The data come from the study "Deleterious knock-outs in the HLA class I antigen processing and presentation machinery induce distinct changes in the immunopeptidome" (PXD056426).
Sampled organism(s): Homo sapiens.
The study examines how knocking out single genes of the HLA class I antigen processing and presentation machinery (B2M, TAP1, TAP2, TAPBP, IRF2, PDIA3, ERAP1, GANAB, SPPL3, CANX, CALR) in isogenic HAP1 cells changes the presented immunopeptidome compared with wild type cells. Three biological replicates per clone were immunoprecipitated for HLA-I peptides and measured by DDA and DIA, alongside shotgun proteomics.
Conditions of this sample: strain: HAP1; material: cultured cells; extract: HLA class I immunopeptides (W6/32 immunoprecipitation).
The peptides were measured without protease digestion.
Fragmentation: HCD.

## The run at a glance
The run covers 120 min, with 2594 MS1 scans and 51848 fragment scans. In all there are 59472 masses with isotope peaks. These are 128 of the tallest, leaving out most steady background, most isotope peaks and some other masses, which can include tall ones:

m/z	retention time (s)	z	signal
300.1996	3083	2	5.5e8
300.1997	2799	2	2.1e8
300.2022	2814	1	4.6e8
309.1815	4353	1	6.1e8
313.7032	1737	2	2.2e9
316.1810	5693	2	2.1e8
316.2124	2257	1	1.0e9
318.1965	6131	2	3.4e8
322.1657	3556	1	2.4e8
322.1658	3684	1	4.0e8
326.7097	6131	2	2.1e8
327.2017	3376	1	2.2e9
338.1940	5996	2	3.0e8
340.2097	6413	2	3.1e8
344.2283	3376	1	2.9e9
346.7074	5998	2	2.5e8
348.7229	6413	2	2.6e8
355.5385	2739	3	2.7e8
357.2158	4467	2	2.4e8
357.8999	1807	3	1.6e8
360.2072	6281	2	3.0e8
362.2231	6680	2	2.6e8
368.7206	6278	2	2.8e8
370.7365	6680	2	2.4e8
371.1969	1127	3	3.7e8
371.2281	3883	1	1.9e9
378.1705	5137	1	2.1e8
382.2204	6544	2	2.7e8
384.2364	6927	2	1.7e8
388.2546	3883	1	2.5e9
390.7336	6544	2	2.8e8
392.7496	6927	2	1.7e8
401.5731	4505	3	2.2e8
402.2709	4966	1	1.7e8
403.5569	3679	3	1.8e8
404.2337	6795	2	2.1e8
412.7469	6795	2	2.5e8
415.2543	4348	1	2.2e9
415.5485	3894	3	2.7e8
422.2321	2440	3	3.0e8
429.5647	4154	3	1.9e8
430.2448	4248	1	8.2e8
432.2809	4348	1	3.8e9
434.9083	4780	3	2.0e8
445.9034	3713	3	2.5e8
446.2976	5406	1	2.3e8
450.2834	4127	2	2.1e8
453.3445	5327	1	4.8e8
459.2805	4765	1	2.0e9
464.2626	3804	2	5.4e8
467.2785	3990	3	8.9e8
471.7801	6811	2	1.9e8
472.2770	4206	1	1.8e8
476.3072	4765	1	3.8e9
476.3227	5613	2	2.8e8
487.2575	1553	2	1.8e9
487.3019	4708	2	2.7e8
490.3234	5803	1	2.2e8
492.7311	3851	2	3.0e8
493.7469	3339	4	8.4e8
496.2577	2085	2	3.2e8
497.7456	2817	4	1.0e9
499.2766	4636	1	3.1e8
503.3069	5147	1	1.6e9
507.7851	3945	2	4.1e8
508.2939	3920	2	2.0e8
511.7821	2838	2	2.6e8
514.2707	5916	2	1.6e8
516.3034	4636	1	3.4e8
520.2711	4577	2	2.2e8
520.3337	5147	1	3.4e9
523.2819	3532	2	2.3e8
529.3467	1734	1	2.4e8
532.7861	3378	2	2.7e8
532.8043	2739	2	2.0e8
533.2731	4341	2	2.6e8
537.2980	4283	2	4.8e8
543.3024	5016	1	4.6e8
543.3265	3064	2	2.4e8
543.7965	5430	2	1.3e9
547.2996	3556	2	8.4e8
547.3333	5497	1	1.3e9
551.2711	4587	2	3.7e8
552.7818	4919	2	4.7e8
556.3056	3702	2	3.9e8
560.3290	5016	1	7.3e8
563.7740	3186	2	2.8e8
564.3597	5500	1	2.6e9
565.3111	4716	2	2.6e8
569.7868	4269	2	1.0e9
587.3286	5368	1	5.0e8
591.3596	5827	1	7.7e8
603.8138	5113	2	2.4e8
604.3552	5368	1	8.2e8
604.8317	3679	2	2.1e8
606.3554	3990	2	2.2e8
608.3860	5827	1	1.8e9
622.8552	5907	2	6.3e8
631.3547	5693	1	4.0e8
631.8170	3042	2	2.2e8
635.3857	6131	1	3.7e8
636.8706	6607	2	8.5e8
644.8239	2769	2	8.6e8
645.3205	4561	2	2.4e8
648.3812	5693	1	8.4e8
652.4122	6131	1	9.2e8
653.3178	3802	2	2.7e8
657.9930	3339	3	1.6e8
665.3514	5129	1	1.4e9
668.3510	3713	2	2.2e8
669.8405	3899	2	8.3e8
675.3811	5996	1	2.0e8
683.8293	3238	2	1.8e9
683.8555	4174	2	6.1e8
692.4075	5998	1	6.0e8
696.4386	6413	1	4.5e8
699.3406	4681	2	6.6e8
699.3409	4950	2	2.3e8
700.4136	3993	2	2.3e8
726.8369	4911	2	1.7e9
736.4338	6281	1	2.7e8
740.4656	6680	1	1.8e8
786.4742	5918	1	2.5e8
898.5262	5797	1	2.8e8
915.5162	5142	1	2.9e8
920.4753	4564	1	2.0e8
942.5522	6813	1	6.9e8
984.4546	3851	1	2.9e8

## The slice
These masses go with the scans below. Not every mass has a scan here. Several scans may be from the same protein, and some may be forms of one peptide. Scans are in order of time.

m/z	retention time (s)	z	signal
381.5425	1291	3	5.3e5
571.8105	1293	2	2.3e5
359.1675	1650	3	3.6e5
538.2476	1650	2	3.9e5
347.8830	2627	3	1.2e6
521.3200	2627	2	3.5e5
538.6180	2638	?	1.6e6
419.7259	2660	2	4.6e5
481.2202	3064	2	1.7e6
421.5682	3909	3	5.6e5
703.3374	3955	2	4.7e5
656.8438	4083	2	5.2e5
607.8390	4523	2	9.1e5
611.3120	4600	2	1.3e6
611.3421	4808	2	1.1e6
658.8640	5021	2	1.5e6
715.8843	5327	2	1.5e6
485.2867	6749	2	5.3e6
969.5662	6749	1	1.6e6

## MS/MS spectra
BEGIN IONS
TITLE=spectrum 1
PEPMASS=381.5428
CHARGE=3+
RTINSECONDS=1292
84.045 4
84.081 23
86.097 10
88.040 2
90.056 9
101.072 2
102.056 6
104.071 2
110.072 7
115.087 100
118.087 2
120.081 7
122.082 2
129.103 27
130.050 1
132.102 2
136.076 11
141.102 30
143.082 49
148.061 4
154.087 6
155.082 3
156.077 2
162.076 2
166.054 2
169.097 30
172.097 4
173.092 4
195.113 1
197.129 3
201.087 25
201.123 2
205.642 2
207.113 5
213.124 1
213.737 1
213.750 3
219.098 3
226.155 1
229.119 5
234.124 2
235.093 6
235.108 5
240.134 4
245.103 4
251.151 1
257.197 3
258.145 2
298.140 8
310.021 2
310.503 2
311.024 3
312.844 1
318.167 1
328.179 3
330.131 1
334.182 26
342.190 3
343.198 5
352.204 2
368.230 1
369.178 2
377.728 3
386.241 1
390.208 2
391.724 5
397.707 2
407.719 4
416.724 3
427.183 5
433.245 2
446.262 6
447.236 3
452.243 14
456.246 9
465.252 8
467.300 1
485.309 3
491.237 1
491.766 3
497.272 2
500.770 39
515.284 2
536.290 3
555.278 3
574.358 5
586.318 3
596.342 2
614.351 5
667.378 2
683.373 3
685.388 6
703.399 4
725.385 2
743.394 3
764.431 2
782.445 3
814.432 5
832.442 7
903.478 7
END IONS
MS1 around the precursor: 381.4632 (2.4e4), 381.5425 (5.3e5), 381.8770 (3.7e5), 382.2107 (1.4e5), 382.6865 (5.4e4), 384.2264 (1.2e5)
Putative peptide: AAPAEEKKVEA
Estimated confidence: 99%
Source protein: Large ribosomal subunit protein P1 (RPLP1, P05386)
Peaks accounted for:
| m/z | ion |
|---|---|
| 84.045 | E-H2O immonium |
| 84.081 | K-NH3 immonium |
| 90.056 | y1 |
| 102.056 | E immonium |
| 115.087 | a2 |
| 141.102 | internal AP-CO |
| 143.082 | b2 |
| 169.097 | internal AP |
| 201.087 | y2-H2O |
| 201.123 | internal VE-CO |
| 219.098 | y2 |
| 229.119 | internal VE |
| 240.134 | b3 |
| 257.197 | internal KK |
| 258.145 | internal EK |
| 298.140 | internal PAE |
| 318.167 | y3 |
| 330.131 | internal AEE |
| 334.182 | y9^3 |
| 343.198 | y6-H2O^2 |
| 352.204 | y6^2 |
| 368.230 | internal EKK-H2O |
| 369.178 | internal APAE |
| 386.241 | internal EKK |
| 407.719 | y7-H2O^2 |
| 416.724 | y7^2 |
| 427.183 | internal PAEE |
| 446.262 | y4 |
| 452.243 | y8^2 |
| 485.309 | internal EKKV |
| 491.766 | y9-H2O^2 |
| 500.770 | y9^2 |
| 515.284 | internal EEKK |
| 536.290 | y10^2 |
| 555.278 | internal PAEEK |
| 574.358 | y5 |
| 683.373 | internal PAEEKK |
| 685.388 | y6-H2O |
| 703.399 | y6 |
| 814.432 | y7-H2O |
| 832.442 | y7 |
| 903.478 | y8 |

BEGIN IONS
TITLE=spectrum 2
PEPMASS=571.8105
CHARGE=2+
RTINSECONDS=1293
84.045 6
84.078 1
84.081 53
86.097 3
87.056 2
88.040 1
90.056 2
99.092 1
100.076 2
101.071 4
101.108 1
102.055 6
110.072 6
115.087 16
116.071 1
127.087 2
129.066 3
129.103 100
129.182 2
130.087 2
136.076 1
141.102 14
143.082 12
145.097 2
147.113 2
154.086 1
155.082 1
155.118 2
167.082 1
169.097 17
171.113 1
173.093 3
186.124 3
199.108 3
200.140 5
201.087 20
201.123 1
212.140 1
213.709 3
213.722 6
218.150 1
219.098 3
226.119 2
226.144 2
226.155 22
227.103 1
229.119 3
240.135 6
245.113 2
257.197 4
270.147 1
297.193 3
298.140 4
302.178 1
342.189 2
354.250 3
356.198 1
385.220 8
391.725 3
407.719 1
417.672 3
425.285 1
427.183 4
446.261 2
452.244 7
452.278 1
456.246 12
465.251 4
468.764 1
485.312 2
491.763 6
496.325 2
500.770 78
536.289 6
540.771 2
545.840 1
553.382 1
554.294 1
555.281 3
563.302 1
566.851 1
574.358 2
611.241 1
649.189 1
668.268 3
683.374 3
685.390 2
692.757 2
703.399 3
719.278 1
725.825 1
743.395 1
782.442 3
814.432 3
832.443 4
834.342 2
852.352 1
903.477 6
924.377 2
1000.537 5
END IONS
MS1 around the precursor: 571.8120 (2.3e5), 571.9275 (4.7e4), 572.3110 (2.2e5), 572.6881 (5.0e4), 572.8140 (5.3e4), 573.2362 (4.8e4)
Same neutral mass as scan 1, in a different charge state and at about the same time. The peaks in common include scan 1's y4, y5, y6, y7, y8, y8^2, y9^2 and y10^2.
Putative peptide: AAPAEEKKVEA
Estimated confidence: 99%
Source protein: Large ribosomal subunit protein P1 (RPLP1, P05386)
Peaks accounted for:
| m/z | ion |
|---|---|
| 84.045 | E-H2O immonium |
| 84.081 | K-NH3 immonium |
| 90.056 | y1 |
| 101.108 | K immonium |
| 102.055 | E immonium |
| 115.087 | a2 |
| 143.082 | b2 |
| 201.087 | y2-H2O |
| 212.140 | a3 |
| 219.098 | y2 |
| 240.135 | b3 |
| 298.140 | internal PAE |
| 407.719 | y7-H2O^2 |
| 427.183 | internal PAEE |
| 446.261 | y4 |
| 452.244 | y8^2 |
| 485.312 | internal EKKV |
| 491.763 | y9-H2O^2 |
| 500.770 | y9^2 |
| 536.289 | y10^2 |
| 555.281 | internal PAEEK |
| 574.358 | y5 |
| 683.374 | internal PAEEKK |
| 685.390 | y6-H2O |
| 703.399 | y6 |
| 814.432 | y7-H2O |
| 832.443 | y7 |
| 903.477 | y8 |
| 1000.537 | y9 |

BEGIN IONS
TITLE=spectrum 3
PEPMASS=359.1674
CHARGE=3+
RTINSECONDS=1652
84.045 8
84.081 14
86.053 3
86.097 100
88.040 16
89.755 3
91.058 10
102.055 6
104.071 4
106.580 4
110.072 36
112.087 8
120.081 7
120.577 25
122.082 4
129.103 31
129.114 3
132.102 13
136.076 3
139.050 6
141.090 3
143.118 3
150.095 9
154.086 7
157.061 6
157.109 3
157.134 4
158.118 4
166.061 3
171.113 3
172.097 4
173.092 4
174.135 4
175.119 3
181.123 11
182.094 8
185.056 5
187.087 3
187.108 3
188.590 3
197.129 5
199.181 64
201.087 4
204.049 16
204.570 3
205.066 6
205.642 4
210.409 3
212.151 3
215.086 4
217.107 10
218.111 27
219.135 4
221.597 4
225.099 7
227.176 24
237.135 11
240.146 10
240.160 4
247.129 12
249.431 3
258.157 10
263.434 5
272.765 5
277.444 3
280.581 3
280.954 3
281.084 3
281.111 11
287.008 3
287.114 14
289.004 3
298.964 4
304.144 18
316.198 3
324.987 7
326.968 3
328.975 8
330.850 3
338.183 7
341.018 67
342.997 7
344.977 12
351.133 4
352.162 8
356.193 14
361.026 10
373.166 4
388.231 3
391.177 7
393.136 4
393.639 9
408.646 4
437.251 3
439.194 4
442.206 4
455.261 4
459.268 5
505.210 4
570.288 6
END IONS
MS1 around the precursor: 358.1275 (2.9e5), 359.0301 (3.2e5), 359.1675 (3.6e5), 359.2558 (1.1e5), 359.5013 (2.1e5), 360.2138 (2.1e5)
Putative peptide: RM[+15.9949]SDDVHSL
Estimated confidence: 99%
Source protein: Histone-lysine N-methyltransferase EHMT2 (EHMT2, Q96KQ7)
Peaks accounted for:
| m/z | ion |
|---|---|
| 86.097 | L/I immonium |
| 88.040 | D immonium |
| 110.072 | H immonium |
| 112.087 | R-NH3 immonium |
| 129.114 | a1 |
| 132.102 | y1 |
| 187.087 | b3-H2O^2 |
| 219.135 | y2 |
| 240.146 | b2-CH4SO |
| 304.144 | b2 |
| 338.183 | y3-H2O |
| 352.162 | internal DVH |
| 356.193 | y3 |
| 373.166 | b3-H2O |
| 391.177 | b3 |
| 437.251 | y4-H2O |
| 439.194 | internal DVHS |
| 442.206 | b4-CH4SO |
| 455.261 | y4 |
| 570.288 | y5 |

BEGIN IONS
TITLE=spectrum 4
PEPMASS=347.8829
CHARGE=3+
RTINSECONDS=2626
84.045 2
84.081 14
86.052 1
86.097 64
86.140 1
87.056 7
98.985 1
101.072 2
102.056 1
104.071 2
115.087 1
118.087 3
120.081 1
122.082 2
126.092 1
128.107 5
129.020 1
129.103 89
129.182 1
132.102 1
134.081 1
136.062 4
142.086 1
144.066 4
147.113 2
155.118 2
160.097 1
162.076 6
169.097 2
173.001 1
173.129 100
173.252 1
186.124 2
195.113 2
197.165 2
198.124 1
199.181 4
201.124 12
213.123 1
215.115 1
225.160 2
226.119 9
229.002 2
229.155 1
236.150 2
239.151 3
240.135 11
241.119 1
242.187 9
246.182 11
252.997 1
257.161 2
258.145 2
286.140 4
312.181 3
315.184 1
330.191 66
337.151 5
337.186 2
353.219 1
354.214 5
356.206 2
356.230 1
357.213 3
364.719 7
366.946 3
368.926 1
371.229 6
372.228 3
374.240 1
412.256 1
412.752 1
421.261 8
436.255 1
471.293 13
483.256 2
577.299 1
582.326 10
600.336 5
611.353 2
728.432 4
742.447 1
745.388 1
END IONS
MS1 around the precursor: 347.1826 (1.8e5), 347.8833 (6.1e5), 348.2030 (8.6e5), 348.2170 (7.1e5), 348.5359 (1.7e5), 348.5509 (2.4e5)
Putative peptide: SLLKEPQKV
Estimated confidence: 99%
Source protein: Neurochondrin (NCDN, Q9UBB6)
Peaks accounted for:
| m/z | ion |
|---|---|
| 84.045 | E-H2O immonium |
| 84.081 | K-NH3 immonium |
| 86.097 | L/I immonium |
| 101.072 | Q immonium |
| 102.056 | E immonium |
| 118.087 | y1 |
| 173.129 | a2 |
| 198.124 | internal PQ-CO |
| 201.124 | b2 |
| 226.119 | internal PQ |
| 229.155 | y2-NH3 |
| 236.150 | y4^2 |
| 240.135 | internal KE-H2O |
| 242.187 | internal LK |
| 246.182 | y2 |
| 257.161 | internal QK |
| 258.145 | internal KE |
| 353.219 | internal LKE-H2O |
| 354.214 | internal PQK |
| 356.206 | y6-NH3^2 |
| 356.230 | y3-H2O |
| 357.213 | y3-NH3 |
| 364.719 | y6^2 |
| 371.229 | internal LKE |
| 374.240 | y3 |
| 412.256 | y7-H2O^2 |
| 412.752 | y7-NH3^2 |
| 421.261 | y7^2 |
| 471.293 | y4 |
| 483.256 | internal KEPQ |
| 582.326 | y5-H2O |
| 600.336 | y5 |
| 728.432 | y6 |

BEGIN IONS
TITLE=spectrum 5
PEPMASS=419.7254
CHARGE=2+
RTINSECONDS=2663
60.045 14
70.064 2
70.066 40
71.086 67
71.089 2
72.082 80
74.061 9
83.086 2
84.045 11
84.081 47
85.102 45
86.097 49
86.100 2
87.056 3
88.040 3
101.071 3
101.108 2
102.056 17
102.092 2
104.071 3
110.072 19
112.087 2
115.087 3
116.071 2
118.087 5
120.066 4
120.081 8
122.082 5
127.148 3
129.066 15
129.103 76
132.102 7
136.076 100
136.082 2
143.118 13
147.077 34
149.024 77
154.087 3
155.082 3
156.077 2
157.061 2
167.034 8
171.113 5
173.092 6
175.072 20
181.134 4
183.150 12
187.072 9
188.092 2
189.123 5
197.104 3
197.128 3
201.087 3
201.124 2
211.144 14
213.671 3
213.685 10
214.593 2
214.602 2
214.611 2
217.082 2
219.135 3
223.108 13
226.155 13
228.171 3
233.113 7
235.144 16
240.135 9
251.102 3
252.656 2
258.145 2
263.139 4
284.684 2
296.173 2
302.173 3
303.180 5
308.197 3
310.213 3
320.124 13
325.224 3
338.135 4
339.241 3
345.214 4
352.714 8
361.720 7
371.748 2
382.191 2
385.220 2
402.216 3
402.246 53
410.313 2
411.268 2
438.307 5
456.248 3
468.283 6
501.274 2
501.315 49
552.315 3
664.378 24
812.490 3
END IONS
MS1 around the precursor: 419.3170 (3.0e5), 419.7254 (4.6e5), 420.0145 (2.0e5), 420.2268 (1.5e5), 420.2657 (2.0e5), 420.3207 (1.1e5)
Putative peptide: SSYVGRGL
Estimated confidence: 98%
Source protein: Signal transducer and activator of transcription 4 (STAT4, Q14765) (or a close relative)
Peaks accounted for:
| m/z | ion |
|---|---|
| 60.045 | a1 |
| 72.082 | V immonium |
| 86.097 | L/I immonium |
| 112.087 | R-NH3 immonium |
| 132.102 | y1 |
| 136.076 | Y immonium |
| 147.077 | a2 |
| 157.061 | b2-H2O |
| 171.113 | y2-H2O |
| 175.072 | b2 |
| 189.123 | y2 |
| 320.124 | b3-H2O |
| 338.135 | b3 |
| 385.220 | y4-NH3 |
| 402.246 | y4 |
| 501.315 | y5 |
| 664.378 | y6 |

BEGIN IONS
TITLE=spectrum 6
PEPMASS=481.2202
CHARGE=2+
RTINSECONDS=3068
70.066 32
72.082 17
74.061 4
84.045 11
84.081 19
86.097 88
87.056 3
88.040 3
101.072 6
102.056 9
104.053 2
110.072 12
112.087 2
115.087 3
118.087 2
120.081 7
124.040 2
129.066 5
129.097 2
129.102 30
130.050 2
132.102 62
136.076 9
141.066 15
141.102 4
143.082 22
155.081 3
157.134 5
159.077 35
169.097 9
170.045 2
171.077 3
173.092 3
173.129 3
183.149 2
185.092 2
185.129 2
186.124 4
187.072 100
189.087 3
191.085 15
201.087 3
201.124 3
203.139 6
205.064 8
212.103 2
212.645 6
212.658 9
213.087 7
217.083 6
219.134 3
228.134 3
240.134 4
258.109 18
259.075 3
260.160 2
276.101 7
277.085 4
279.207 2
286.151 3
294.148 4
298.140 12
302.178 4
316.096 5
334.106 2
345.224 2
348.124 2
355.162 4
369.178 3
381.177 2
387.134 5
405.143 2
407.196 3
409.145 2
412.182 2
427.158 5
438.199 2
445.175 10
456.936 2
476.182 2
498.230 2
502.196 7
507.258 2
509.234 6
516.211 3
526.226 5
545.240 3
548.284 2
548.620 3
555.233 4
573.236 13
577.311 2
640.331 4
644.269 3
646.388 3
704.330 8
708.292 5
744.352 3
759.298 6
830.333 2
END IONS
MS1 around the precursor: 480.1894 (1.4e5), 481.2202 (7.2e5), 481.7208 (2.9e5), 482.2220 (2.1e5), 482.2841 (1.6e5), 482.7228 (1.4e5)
Putative peptide: GEAPAEM[+15.9949]GAL
Estimated confidence: 99%
Source protein: Histone-lysine N-methyltransferase EHMT2 (EHMT2, Q96KQ7)
Peaks accounted for:
| m/z | ion |
|---|---|
| 70.066 | P immonium |
| 84.045 | E-H2O immonium |
| 86.097 | L/I immonium |
| 101.072 | internal GA-CO |
| 102.056 | E immonium |
| 104.053 | M immonium |
| 129.066 | internal GA |
| 132.102 | y1 |
| 141.102 | internal AP-CO |
| 159.077 | a2 |
| 169.097 | internal AP |
| 173.092 | internal EA-CO |
| 185.129 | y2-H2O |
| 187.072 | b2 |
| 201.087 | internal EA |
| 203.139 | y2 |
| 205.064 | internal M[+15.9949]G |
| 240.134 | internal APA |
| 258.109 | b3 |
| 259.075 | internal EM[+15.9949]-H2O |
| 260.160 | y3 |
| 276.101 | internal M[+15.9949]GA |
| 277.085 | internal EM[+15.9949] |
| 298.140 | internal EAP |
| 316.096 | internal EM[+15.9949]G-H2O |
| 334.106 | internal EM[+15.9949]G |
| 348.124 | internal AEM[+15.9949] |
| 355.162 | b4 |
| 369.178 | internal EAPA |
| 405.143 | internal AEM[+15.9949]G |
| 407.196 | y4 |
| 445.175 | internal PAEM[+15.9949] |
| 502.196 | internal PAEM[+15.9949]G |
| 573.236 | internal PAEM[+15.9949]GA |
| 640.331 | y7-CH4SO |
| 704.330 | y7 |
| 759.298 | b8 |
| 830.333 | b9 |

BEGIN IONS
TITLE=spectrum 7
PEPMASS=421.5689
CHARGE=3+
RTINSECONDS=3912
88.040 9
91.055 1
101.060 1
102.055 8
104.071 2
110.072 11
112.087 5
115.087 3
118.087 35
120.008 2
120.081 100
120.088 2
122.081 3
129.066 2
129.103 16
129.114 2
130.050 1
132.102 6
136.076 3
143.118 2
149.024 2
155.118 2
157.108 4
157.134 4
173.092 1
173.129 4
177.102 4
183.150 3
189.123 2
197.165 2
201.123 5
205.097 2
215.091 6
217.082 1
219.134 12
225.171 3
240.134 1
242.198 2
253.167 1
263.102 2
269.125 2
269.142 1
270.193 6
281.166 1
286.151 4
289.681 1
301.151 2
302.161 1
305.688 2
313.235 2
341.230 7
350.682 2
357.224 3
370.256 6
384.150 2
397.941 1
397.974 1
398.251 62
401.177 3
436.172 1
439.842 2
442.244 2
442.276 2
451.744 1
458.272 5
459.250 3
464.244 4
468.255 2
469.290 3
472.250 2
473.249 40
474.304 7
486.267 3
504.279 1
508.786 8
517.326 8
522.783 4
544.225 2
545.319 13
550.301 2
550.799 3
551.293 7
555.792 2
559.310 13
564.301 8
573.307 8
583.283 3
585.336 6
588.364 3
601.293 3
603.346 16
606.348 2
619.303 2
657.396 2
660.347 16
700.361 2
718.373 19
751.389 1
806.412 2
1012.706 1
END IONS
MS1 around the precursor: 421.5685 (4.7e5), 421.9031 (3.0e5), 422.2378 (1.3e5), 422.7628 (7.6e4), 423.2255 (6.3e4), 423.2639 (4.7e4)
Putative peptide: RIAGFDERVTV
Estimated confidence: 99%
Source protein: DNA-dependent protein kinase catalytic subunit (PRKDC, P78527)
Peaks accounted for:
| m/z | ion |
|---|---|
| 88.040 | D immonium |
| 102.055 | E immonium |
| 112.087 | R-NH3 immonium |
| 118.087 | y1 |
| 120.081 | F immonium |
| 129.066 | internal AG |
| 129.114 | a1 |
| 177.102 | internal GF-CO |
| 201.123 | y2-H2O |
| 205.097 | internal GF |
| 219.134 | y2 |
| 242.198 | a2 |
| 253.167 | b2-NH3 |
| 263.102 | internal FD |
| 270.193 | b2 |
| 286.151 | internal ER |
| 313.235 | a3 |
| 341.230 | b3 |
| 350.682 | y6-H2O^2 |
| 357.224 | internal RVT |
| 370.256 | a4 |
| 398.251 | b4 |
| 401.177 | internal DER |
| 464.244 | b8-H2O^2 |
| 473.249 | b8^2 |
| 474.304 | y4 |
| 486.267 | internal ERVT |
| 517.326 | a5 |
| 522.783 | b9^2 |
| 545.319 | b5 |
| 564.301 | b10-H2O^2 |
| 573.307 | b10^2 |
| 585.336 | y5-H2O |
| 603.346 | y5 |
| 660.347 | b6 |
| 700.361 | y6-H2O |
| 718.373 | y6 |

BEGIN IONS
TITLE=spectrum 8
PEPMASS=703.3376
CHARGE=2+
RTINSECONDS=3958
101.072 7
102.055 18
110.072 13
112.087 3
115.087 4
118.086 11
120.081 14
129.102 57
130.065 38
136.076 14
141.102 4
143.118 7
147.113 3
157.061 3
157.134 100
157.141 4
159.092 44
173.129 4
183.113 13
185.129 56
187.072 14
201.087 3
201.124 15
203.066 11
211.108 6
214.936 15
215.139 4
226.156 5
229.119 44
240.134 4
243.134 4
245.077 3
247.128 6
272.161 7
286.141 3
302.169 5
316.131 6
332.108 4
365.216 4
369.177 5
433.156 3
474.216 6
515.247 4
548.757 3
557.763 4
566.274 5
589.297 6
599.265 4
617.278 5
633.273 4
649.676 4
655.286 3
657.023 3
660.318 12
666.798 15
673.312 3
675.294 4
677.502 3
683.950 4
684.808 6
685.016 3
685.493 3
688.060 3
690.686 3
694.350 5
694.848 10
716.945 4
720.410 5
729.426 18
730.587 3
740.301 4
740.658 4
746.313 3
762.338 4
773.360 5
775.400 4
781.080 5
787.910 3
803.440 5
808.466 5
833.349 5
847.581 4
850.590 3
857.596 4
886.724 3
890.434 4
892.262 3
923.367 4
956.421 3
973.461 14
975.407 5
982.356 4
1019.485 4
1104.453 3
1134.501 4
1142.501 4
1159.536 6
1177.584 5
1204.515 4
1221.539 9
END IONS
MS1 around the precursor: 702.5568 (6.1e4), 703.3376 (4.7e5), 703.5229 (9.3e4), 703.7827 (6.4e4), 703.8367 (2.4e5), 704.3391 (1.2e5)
Putative peptide: ALSDETKNNWEV
Estimated confidence: 99%
Source protein: DNA-dependent protein kinase catalytic subunit (PRKDC, P78527)
Peaks accounted for:
| m/z | ion |
|---|---|
| 102.055 | E immonium |
| 118.086 | y1 |
| 157.134 | a2 |
| 159.092 | W immonium |
| 185.129 | b2 |
| 229.119 | y2-H2O |
| 247.128 | y2 |
| 272.161 | b3 |
| 332.108 | internal SDE |
| 369.177 | b4-H2O |
| 433.156 | internal SDET |
| 474.216 | internal DETK |
| 599.265 | b6-H2O |
| 617.278 | b6 |
| 890.434 | y7 |
| 956.421 | b9-NH3 |
| 973.461 | b9 |
| 1019.485 | y8 |
| 1134.501 | y9 |
| 1142.501 | b10-NH3 |
| 1159.536 | b10 |
| 1204.515 | y10-NH3 |
| 1221.539 | y10 |

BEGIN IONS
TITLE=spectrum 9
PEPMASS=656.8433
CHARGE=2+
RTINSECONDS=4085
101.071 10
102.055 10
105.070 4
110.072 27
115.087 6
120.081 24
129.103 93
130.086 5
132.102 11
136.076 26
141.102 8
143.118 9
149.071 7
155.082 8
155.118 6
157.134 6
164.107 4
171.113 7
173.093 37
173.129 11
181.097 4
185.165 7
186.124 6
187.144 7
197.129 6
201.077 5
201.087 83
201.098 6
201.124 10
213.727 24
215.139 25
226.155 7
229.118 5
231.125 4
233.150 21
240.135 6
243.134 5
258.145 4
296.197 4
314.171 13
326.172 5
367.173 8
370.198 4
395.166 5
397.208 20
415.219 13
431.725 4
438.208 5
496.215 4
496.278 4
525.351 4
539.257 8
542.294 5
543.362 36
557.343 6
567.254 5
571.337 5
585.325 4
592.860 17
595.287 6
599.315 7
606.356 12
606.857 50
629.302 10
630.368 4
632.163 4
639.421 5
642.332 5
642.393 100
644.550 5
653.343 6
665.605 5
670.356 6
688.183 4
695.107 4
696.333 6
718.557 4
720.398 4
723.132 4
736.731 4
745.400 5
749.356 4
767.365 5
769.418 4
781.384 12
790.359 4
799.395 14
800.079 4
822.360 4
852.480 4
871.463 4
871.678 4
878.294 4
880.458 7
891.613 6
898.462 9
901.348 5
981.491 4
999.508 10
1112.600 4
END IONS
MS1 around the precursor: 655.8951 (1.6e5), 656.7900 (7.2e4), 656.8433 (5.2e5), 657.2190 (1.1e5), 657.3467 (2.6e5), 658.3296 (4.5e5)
Putative peptide: AELTVEAGHTATL
Estimated confidence: 99%
Source protein: Basement membrane-specific heparan sulfate proteoglycan core protein (HSPG2, P98160)
Peaks accounted for:
| m/z | ion |
|---|---|
| 102.055 | E immonium |
| 110.072 | H immonium |
| 132.102 | y1 |
| 173.093 | a2 |
| 201.087 | b2 |
| 215.139 | y2-H2O |
| 233.150 | y2 |
| 314.171 | b3 |
| 367.173 | internal AGHT |
| 395.166 | internal EAGH |
| 397.208 | b4-H2O |
| 415.219 | b4 |
| 496.278 | b5-H2O |
| 542.294 | y5 |
| 599.315 | y6 |
| 670.356 | y7 |
| 781.384 | y8-H2O |
| 799.395 | y8 |
| 880.458 | y9-H2O |
| 898.462 | y9 |
| 981.491 | y10-H2O |
| 999.508 | y10 |
| 1112.600 | y11 |

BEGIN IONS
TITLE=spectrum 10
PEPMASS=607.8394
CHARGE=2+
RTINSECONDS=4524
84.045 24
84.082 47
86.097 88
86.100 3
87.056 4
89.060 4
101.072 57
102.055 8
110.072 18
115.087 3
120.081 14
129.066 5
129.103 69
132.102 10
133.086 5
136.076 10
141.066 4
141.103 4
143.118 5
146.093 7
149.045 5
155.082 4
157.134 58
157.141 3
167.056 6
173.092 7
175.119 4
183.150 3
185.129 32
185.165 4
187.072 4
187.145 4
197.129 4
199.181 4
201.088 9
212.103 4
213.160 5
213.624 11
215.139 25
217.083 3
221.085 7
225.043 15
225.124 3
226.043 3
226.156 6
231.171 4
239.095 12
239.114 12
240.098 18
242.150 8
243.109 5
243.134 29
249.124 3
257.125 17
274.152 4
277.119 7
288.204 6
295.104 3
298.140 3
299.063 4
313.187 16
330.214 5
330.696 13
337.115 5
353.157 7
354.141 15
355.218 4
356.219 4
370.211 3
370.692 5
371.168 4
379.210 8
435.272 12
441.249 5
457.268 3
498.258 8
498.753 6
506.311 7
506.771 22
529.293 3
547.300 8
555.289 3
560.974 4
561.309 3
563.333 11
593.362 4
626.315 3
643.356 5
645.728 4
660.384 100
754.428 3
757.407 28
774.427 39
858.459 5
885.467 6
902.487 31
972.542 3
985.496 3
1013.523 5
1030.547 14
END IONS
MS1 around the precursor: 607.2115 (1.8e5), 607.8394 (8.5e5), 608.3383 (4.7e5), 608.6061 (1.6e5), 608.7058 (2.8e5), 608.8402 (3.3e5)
Putative peptide: ALQQNPGAFRL
Estimated confidence: 99%
Source protein: 28S rRNA (cytosine-C(5))-methyltransferase (NSUN5, Q96P11) (or a close relative)
Peaks accounted for:
| m/z | ion |
|---|---|
| 84.045 | Q-NH3 immonium |
| 86.097 | L/I immonium |
| 87.056 | N immonium |
| 101.072 | Q immonium |
| 120.081 | F immonium |
| 129.066 | internal GA |
| 132.102 | y1 |
| 155.082 | internal PG |
| 157.134 | a2 |
| 185.129 | b2 |
| 212.103 | internal NP |
| 242.150 | internal LQ |
| 243.109 | internal QN |
| 257.125 | internal QQ |
| 288.204 | y2 |
| 313.187 | b3 |
| 330.696 | y6^2 |
| 370.211 | internal LQQ |
| 371.168 | internal QQN |
| 435.272 | y3 |
| 441.249 | b4 |
| 506.311 | y4 |
| 529.293 | internal PGAFR |
| 555.289 | b5 |
| 563.333 | y5 |
| 643.356 | y6-NH3 |
| 660.384 | y6 |
| 757.407 | y7-NH3 |
| 774.427 | y7 |
| 885.467 | y8-NH3 |
| 902.487 | y8 |
| 1013.523 | y9-NH3 |
| 1030.547 | y9 |

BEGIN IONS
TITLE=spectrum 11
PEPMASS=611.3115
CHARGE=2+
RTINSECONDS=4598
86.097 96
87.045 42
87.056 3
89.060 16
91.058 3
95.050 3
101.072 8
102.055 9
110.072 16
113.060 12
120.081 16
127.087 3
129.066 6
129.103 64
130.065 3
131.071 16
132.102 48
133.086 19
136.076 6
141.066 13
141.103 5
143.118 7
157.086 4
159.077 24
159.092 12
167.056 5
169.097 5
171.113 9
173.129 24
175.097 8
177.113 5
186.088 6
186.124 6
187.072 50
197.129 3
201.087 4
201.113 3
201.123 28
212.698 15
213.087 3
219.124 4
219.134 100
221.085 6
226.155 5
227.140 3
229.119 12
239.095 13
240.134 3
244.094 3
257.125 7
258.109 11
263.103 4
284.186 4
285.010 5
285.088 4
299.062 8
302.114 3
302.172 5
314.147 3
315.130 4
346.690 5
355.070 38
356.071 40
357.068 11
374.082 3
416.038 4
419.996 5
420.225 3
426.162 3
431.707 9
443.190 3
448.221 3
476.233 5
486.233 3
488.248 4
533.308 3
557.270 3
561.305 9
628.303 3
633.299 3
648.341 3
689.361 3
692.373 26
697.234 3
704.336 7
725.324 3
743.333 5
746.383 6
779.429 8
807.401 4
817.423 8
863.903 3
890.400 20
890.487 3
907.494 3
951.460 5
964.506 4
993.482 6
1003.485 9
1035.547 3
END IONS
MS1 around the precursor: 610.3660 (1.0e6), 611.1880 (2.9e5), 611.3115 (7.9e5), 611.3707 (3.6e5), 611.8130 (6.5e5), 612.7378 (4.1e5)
Putative peptide: GEAGQGKDFISL
Estimated confidence: 99%
Source protein: Basement membrane-specific heparan sulfate proteoglycan core protein (HSPG2, P98160)
Peaks accounted for:
| m/z | ion |
|---|---|
| 86.097 | L/I immonium |
| 101.072 | Q immonium |
| 102.055 | E immonium |
| 120.081 | F immonium |
| 132.102 | y1 |
| 159.077 | a2 |
| 187.072 | b2 |
| 201.123 | y2-H2O |
| 219.134 | y2 |
| 257.125 | internal AGQ |
| 258.109 | b3 |
| 314.147 | internal AGQG |
| 315.130 | b4 |
| 426.162 | b5-NH3 |
| 443.190 | b5 |
| 448.221 | internal GKDF |
| 628.303 | b7 |
| 725.324 | b8-H2O |
| 743.333 | b8 |
| 779.429 | y7 |
| 890.400 | b9 |
| 907.494 | y8 |
| 964.506 | y9 |
| 1003.485 | b10 |
| 1035.547 | y10 |

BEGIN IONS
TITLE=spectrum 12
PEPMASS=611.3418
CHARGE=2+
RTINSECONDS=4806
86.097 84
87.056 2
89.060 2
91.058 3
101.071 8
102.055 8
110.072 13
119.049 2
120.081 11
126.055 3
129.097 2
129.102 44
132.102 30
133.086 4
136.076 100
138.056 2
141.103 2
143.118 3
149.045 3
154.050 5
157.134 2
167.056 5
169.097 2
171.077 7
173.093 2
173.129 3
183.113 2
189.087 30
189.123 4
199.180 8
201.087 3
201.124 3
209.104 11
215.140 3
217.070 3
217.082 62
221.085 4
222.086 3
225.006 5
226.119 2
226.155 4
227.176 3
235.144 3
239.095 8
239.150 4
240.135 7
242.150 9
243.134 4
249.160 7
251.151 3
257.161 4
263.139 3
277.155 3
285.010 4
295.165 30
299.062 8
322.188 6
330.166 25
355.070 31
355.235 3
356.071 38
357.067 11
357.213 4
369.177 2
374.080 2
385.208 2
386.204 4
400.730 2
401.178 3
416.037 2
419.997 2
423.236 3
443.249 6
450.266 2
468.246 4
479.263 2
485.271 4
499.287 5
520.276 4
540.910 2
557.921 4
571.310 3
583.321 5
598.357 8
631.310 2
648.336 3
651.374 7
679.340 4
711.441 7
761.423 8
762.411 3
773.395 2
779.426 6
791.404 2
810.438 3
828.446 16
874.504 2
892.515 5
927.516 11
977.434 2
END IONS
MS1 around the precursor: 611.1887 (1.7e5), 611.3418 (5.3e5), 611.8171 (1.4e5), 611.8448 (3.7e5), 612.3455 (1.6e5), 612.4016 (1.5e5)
Putative peptide: SEILQKEVYL
Estimated confidence: 99%
Source protein: Vacuolar protein sorting-associated protein 45 (VPS45, Q9NRW7)
Peaks accounted for:
| m/z | ion |
|---|---|
| 86.097 | L/I immonium |
| 101.071 | Q immonium |
| 102.055 | E immonium |
| 132.102 | y1 |
| 136.076 | Y immonium |
| 189.087 | a2 |
| 199.180 | internal IL-CO |
| 215.140 | internal EI-CO |
| 217.082 | b2 |
| 227.176 | internal IL |
| 235.144 | internal VY-CO |
| 242.150 | internal LQ |
| 243.134 | internal EI |
| 257.161 | internal QK |
| 263.139 | internal VY |
| 277.155 | y2-H2O |
| 295.165 | y2 |
| 330.166 | b3 |
| 355.235 | internal ILQ |
| 357.213 | internal KEV |
| 386.204 | internal QKE |
| 443.249 | b4 |
| 485.271 | internal QKEV |
| 499.287 | internal LQKE |
| 520.276 | internal KEVY |
| 571.310 | b5 |
| 651.374 | y5 |
| 761.423 | y6-H2O |
| 762.411 | y6-NH3 |
| 779.426 | y6 |
| 810.438 | b7-H2O |
| 828.446 | b7 |
| 874.504 | y7-H2O |
| 892.515 | y7 |
| 927.516 | b8 |

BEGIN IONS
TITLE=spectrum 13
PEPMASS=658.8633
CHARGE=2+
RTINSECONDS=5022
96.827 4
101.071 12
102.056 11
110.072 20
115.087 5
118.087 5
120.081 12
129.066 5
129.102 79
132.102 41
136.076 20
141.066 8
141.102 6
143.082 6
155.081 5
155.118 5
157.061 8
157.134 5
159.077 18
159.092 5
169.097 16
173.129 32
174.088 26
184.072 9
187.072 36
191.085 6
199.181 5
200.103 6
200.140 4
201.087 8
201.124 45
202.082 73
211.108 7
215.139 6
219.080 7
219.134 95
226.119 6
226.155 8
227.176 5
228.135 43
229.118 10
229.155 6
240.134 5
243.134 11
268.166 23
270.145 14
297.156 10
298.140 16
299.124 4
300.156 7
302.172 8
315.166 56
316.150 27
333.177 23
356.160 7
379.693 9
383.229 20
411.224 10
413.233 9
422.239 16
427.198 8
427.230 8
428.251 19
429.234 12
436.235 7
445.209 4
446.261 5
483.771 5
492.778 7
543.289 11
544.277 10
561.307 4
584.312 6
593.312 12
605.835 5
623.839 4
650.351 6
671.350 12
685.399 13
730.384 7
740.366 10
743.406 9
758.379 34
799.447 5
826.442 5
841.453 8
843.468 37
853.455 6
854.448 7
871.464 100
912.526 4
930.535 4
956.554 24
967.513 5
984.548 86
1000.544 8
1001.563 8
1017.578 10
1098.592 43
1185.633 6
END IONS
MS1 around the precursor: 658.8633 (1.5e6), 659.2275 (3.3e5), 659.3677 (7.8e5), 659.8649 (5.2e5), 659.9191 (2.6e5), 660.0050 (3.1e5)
Putative peptide: GEISRQSILNSL
Estimated confidence: 99%
Source protein: RNA cytidine acetyltransferase (NAT10, Q9H0A0)
Peaks accounted for:
| m/z | ion |
|---|---|
| 101.071 | Q immonium |
| 102.056 | E immonium |
| 132.102 | y1 |
| 159.077 | a2 |
| 174.088 | internal NS-CO |
| 184.072 | internal NS-H2O |
| 187.072 | b2 |
| 199.181 | internal IL-CO |
| 200.140 | internal LN-CO |
| 201.124 | y2-H2O |
| 202.082 | internal NS |
| 215.139 | internal EI-CO |
| 219.134 | y2 |
| 227.176 | internal IL |
| 228.135 | internal LN |
| 243.134 | internal EI |
| 300.156 | b3 |
| 315.166 | y3-H2O |
| 316.150 | y3-NH3 |
| 333.177 | y3 |
| 379.693 | b7^2 |
| 427.230 | b8-H2O^2 |
| 428.251 | y4-H2O |
| 429.234 | y4-NH3 |
| 436.235 | b8^2 |
| 446.261 | y4 |
| 483.771 | b9-H2O^2 |
| 492.778 | b9^2 |
| 543.289 | b5 |
| 584.312 | b11-H2O^2 |
| 593.312 | b11^2 |
| 650.351 | p-NH3^2 |
| 671.350 | b6 |
| 730.384 | a7 |
| 740.366 | b7-H2O |
| 758.379 | b7 |
| 843.468 | a8 |
| 853.455 | b8-H2O |
| 871.464 | b8 |
| 912.526 | y8-H2O |
| 930.535 | y8 |
| 956.554 | a9 |
| 967.513 | b9-NH3 |
| 984.548 | b9 |
| 1000.544 | y9-NH3 |
| 1017.578 | y9 |
| 1098.592 | b10 |
| 1185.633 | b11 |

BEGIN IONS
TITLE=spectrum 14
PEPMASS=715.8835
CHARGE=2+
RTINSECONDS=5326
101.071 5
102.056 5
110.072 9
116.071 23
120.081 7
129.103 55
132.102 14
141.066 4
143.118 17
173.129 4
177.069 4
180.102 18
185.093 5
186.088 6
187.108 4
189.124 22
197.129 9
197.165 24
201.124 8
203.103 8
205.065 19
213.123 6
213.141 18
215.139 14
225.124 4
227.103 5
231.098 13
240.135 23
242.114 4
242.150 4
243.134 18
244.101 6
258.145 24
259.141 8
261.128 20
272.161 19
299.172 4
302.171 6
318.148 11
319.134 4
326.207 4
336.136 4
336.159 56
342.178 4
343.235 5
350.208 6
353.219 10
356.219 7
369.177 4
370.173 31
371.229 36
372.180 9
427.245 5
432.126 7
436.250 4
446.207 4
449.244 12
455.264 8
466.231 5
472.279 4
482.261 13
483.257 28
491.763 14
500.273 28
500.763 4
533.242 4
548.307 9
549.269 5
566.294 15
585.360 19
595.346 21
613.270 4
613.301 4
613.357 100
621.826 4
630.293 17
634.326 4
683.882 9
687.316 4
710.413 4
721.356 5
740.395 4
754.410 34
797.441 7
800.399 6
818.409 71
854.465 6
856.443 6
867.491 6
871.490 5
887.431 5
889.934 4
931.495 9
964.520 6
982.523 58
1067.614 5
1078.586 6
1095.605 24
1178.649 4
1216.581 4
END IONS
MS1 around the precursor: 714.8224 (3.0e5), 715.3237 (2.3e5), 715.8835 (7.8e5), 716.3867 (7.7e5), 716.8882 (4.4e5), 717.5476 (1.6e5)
Putative peptide: KEIELPSGQLM[+15.9949]GL
Estimated confidence: 99%
Source protein: RNA cytidine acetyltransferase (NAT10, Q9H0A0)
Peaks accounted for:
| m/z | ion |
|---|---|
| 101.071 | Q immonium |
| 102.056 | E immonium |
| 132.102 | y1 |
| 177.069 | internal M[+15.9949]G-CO |
| 185.093 | internal PS |
| 186.088 | internal GQ |
| 189.124 | y2 |
| 205.065 | internal M[+15.9949]G |
| 215.139 | internal EI-CO |
| 225.124 | internal EI-H2O |
| 240.135 | b2-H2O |
| 242.114 | internal PSG |
| 242.150 | internal QL |
| 243.134 | internal EI |
| 258.145 | b2 |
| 261.128 | internal LM[+15.9949] |
| 272.161 | y3-CH4SO |
| 299.172 | internal GQL |
| 318.148 | y3-H2O |
| 336.159 | y3 |
| 343.235 | a3 |
| 353.219 | b3-H2O |
| 356.219 | internal IEL |
| 370.173 | internal PSGQ |
| 371.229 | b3 |
| 372.180 | internal EIE |
| 446.207 | internal GQLM[+15.9949] |
| 449.244 | y4 |
| 472.279 | a4 |
| 482.261 | b4-H2O |
| 483.257 | internal PSGQL |
| 491.763 | b9^2 |
| 500.273 | b4 |
| 548.307 | b10^2 |
| 585.360 | a5 |
| 595.346 | b5-H2O |
| 613.357 | b5 |
| 621.826 | b11^2 |
| 630.293 | internal PSGQLM[+15.9949] |
| 634.326 | y6 |
| 683.882 | p-CH4SO^2 |
| 710.413 | b6 |
| 721.356 | y7 |
| 754.410 | y8-CH4SO |
| 797.441 | b7 |
| 800.399 | y8-H2O |
| 818.409 | y8 |
| 854.465 | b8 |
| 867.491 | y9-CH4SO |
| 931.495 | y9 |
| 964.520 | b9-H2O |
| 982.523 | b9 |
| 1067.614 | a10 |
| 1078.586 | b10-NH3 |
| 1095.605 | b10 |
| 1178.649 | b11-CH4SO |

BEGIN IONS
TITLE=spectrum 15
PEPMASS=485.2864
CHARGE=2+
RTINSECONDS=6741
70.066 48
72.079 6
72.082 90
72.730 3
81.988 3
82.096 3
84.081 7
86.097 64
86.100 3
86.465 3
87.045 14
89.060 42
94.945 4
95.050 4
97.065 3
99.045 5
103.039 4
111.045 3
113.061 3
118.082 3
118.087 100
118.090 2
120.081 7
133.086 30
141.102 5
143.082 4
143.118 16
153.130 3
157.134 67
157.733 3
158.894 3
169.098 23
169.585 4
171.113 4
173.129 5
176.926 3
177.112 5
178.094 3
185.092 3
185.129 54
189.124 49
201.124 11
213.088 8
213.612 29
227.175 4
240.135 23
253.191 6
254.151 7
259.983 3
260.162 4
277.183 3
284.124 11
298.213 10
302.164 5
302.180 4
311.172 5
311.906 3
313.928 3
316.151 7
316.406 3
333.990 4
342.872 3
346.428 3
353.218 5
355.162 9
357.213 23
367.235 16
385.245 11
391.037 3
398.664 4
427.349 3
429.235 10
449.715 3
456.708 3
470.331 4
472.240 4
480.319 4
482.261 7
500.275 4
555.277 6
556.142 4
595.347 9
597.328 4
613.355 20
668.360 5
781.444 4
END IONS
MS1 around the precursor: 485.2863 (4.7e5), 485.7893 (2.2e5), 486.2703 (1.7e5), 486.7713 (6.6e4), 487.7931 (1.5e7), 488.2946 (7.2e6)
Putative peptide: ALLSLDPAAV
Estimated confidence: 99%
Source protein: DNA-dependent protein kinase catalytic subunit (PRKDC, P78527)
Peaks accounted for:
| m/z | ion |
|---|---|
| 70.066 | P immonium |
| 72.082 | V immonium |
| 86.097 | L/I immonium |
| 118.087 | y1 |
| 141.102 | internal PA-CO |
| 143.082 | internal AA |
| 157.134 | a2 |
| 169.098 | internal PA |
| 171.113 | y2-H2O |
| 173.129 | internal LS-CO |
| 185.092 | internal DP-CO |
| 185.129 | b2 |
| 189.124 | y2 |
| 201.124 | internal LS |
| 213.088 | internal DP |
| 227.175 | internal LL |
| 240.135 | internal PAA |
| 260.162 | y3 |
| 284.124 | internal DPA |
| 298.213 | b3 |
| 316.151 | internal SLD |
| 355.162 | internal DPAA |
| 357.213 | y4 |
| 367.235 | b4-H2O |
| 385.245 | b4 |
| 429.235 | internal LSLD |
| 472.240 | y5 |
| 480.319 | b5-H2O |
| 595.347 | b6-H2O |
| 613.355 | b6 |
| 781.444 | b8 |

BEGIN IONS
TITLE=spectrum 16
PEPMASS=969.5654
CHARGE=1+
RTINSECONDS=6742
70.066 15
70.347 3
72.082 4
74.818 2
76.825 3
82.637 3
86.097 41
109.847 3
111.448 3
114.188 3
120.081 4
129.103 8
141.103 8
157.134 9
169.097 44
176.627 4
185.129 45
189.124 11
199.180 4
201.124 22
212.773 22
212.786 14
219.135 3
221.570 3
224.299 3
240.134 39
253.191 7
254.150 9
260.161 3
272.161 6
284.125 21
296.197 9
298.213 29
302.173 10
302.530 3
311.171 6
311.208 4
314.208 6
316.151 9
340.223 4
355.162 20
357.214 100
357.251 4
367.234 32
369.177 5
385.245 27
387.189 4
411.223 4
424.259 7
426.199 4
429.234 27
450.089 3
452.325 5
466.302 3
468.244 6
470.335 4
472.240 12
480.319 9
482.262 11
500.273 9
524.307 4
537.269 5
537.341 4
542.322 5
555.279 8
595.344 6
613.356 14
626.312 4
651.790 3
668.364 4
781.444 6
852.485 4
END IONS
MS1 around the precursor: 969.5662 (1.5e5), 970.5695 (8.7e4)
Same neutral mass as scan 15, in a different charge state and at about the same time. Recurring here: scan 15's b3, b4, b6, b8, y2, y3, y4 and y5.
Putative peptide: ALLSLDPAAV
Estimated confidence: 99%
Source protein: DNA-dependent protein kinase catalytic subunit (PRKDC, P78527)
Peaks accounted for:
| m/z | ion |
|---|---|
| 70.066 | P immonium |
| 72.082 | V immonium |
| 86.097 | L/I immonium |
| 141.103 | internal PA-CO |
| 157.134 | a2 |
| 169.097 | internal PA |
| 185.129 | b2 |
| 189.124 | y2 |
| 201.124 | internal LS |
| 240.134 | internal PAA |
| 260.161 | y3 |
| 284.125 | internal DPA |
| 296.197 | internal LLS-H2O |
| 298.213 | b3 |
| 314.208 | internal LLS |
| 316.151 | internal SLD |
| 355.162 | internal DPAA |
| 357.214 | y4 |
| 357.251 | a4 |
| 385.245 | b4 |
| 429.234 | internal LSLD |
| 472.240 | y5 |
| 480.319 | b5-H2O |
| 595.344 | b6-H2O |
| 613.356 | b6 |
| 781.444 | b8 |
| 852.485 | b9 |

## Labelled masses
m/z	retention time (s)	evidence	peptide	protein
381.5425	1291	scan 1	AAPAEEKKVEA	RPLP1
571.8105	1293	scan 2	AAPAEEKKVEA	RPLP1
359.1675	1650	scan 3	RM[+15.9949]SDDVHSL	EHMT2
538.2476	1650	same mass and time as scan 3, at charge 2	RM[+15.9949]SDDVHSL	EHMT2
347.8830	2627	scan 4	SLLKEPQKV	NCDN
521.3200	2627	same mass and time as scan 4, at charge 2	SLLKEPQKV	NCDN
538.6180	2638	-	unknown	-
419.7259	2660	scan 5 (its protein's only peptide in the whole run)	SSYVGRGL	STAT4 (or a close relative) (rests on one peptide)
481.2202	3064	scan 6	GEAPAEM[+15.9949]GAL	EHMT2
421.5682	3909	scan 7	RIAGFDERVTV	PRKDC
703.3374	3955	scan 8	ALSDETKNNWEV	PRKDC
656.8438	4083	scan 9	AELTVEAGHTATL	HSPG2
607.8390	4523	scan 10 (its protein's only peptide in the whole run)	ALQQNPGAFRL	NSUN5 (or a close relative) (rests on one peptide)
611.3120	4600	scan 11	GEAGQGKDFISL	HSPG2
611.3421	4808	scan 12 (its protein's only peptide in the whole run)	SEILQKEVYL	VPS45 (rests on one peptide)
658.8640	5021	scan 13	GEISRQSILNSL	NAT10
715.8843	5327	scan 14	KEIELPSGQLM[+15.9949]GL	NAT10
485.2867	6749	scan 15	ALLSLDPAAV	PRKDC
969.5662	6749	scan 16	ALLSLDPAAV	PRKDC

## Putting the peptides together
- Scans 3 and 6: 2 peptides of Histone-lysine N-methyltransferase EHMT2 (EHMT2, Q96KQ7). These scans cover residues 15-24 and 209-217 of its 1210 residues.
- Scans 7, 8, 15 and 16: 3 peptides of DNA-dependent protein kinase catalytic subunit (PRKDC, P78527). These scans cover residues 804-815, 2867-2876 and 3718-3728 of its 4128 residues.
- Scans 9 and 11: 2 peptides of Basement membrane-specific heparan sulfate proteoglycan core protein (HSPG2, P98160). These scans cover residues 3219-3231 and 4251-4262 of its 4391 residues.
- Scans 13 and 14: 2 peptides of RNA cytidine acetyltransferase (NAT10, Q9H0A0). These scans cover residues 583-594 and 882-894 of its 1025 residues.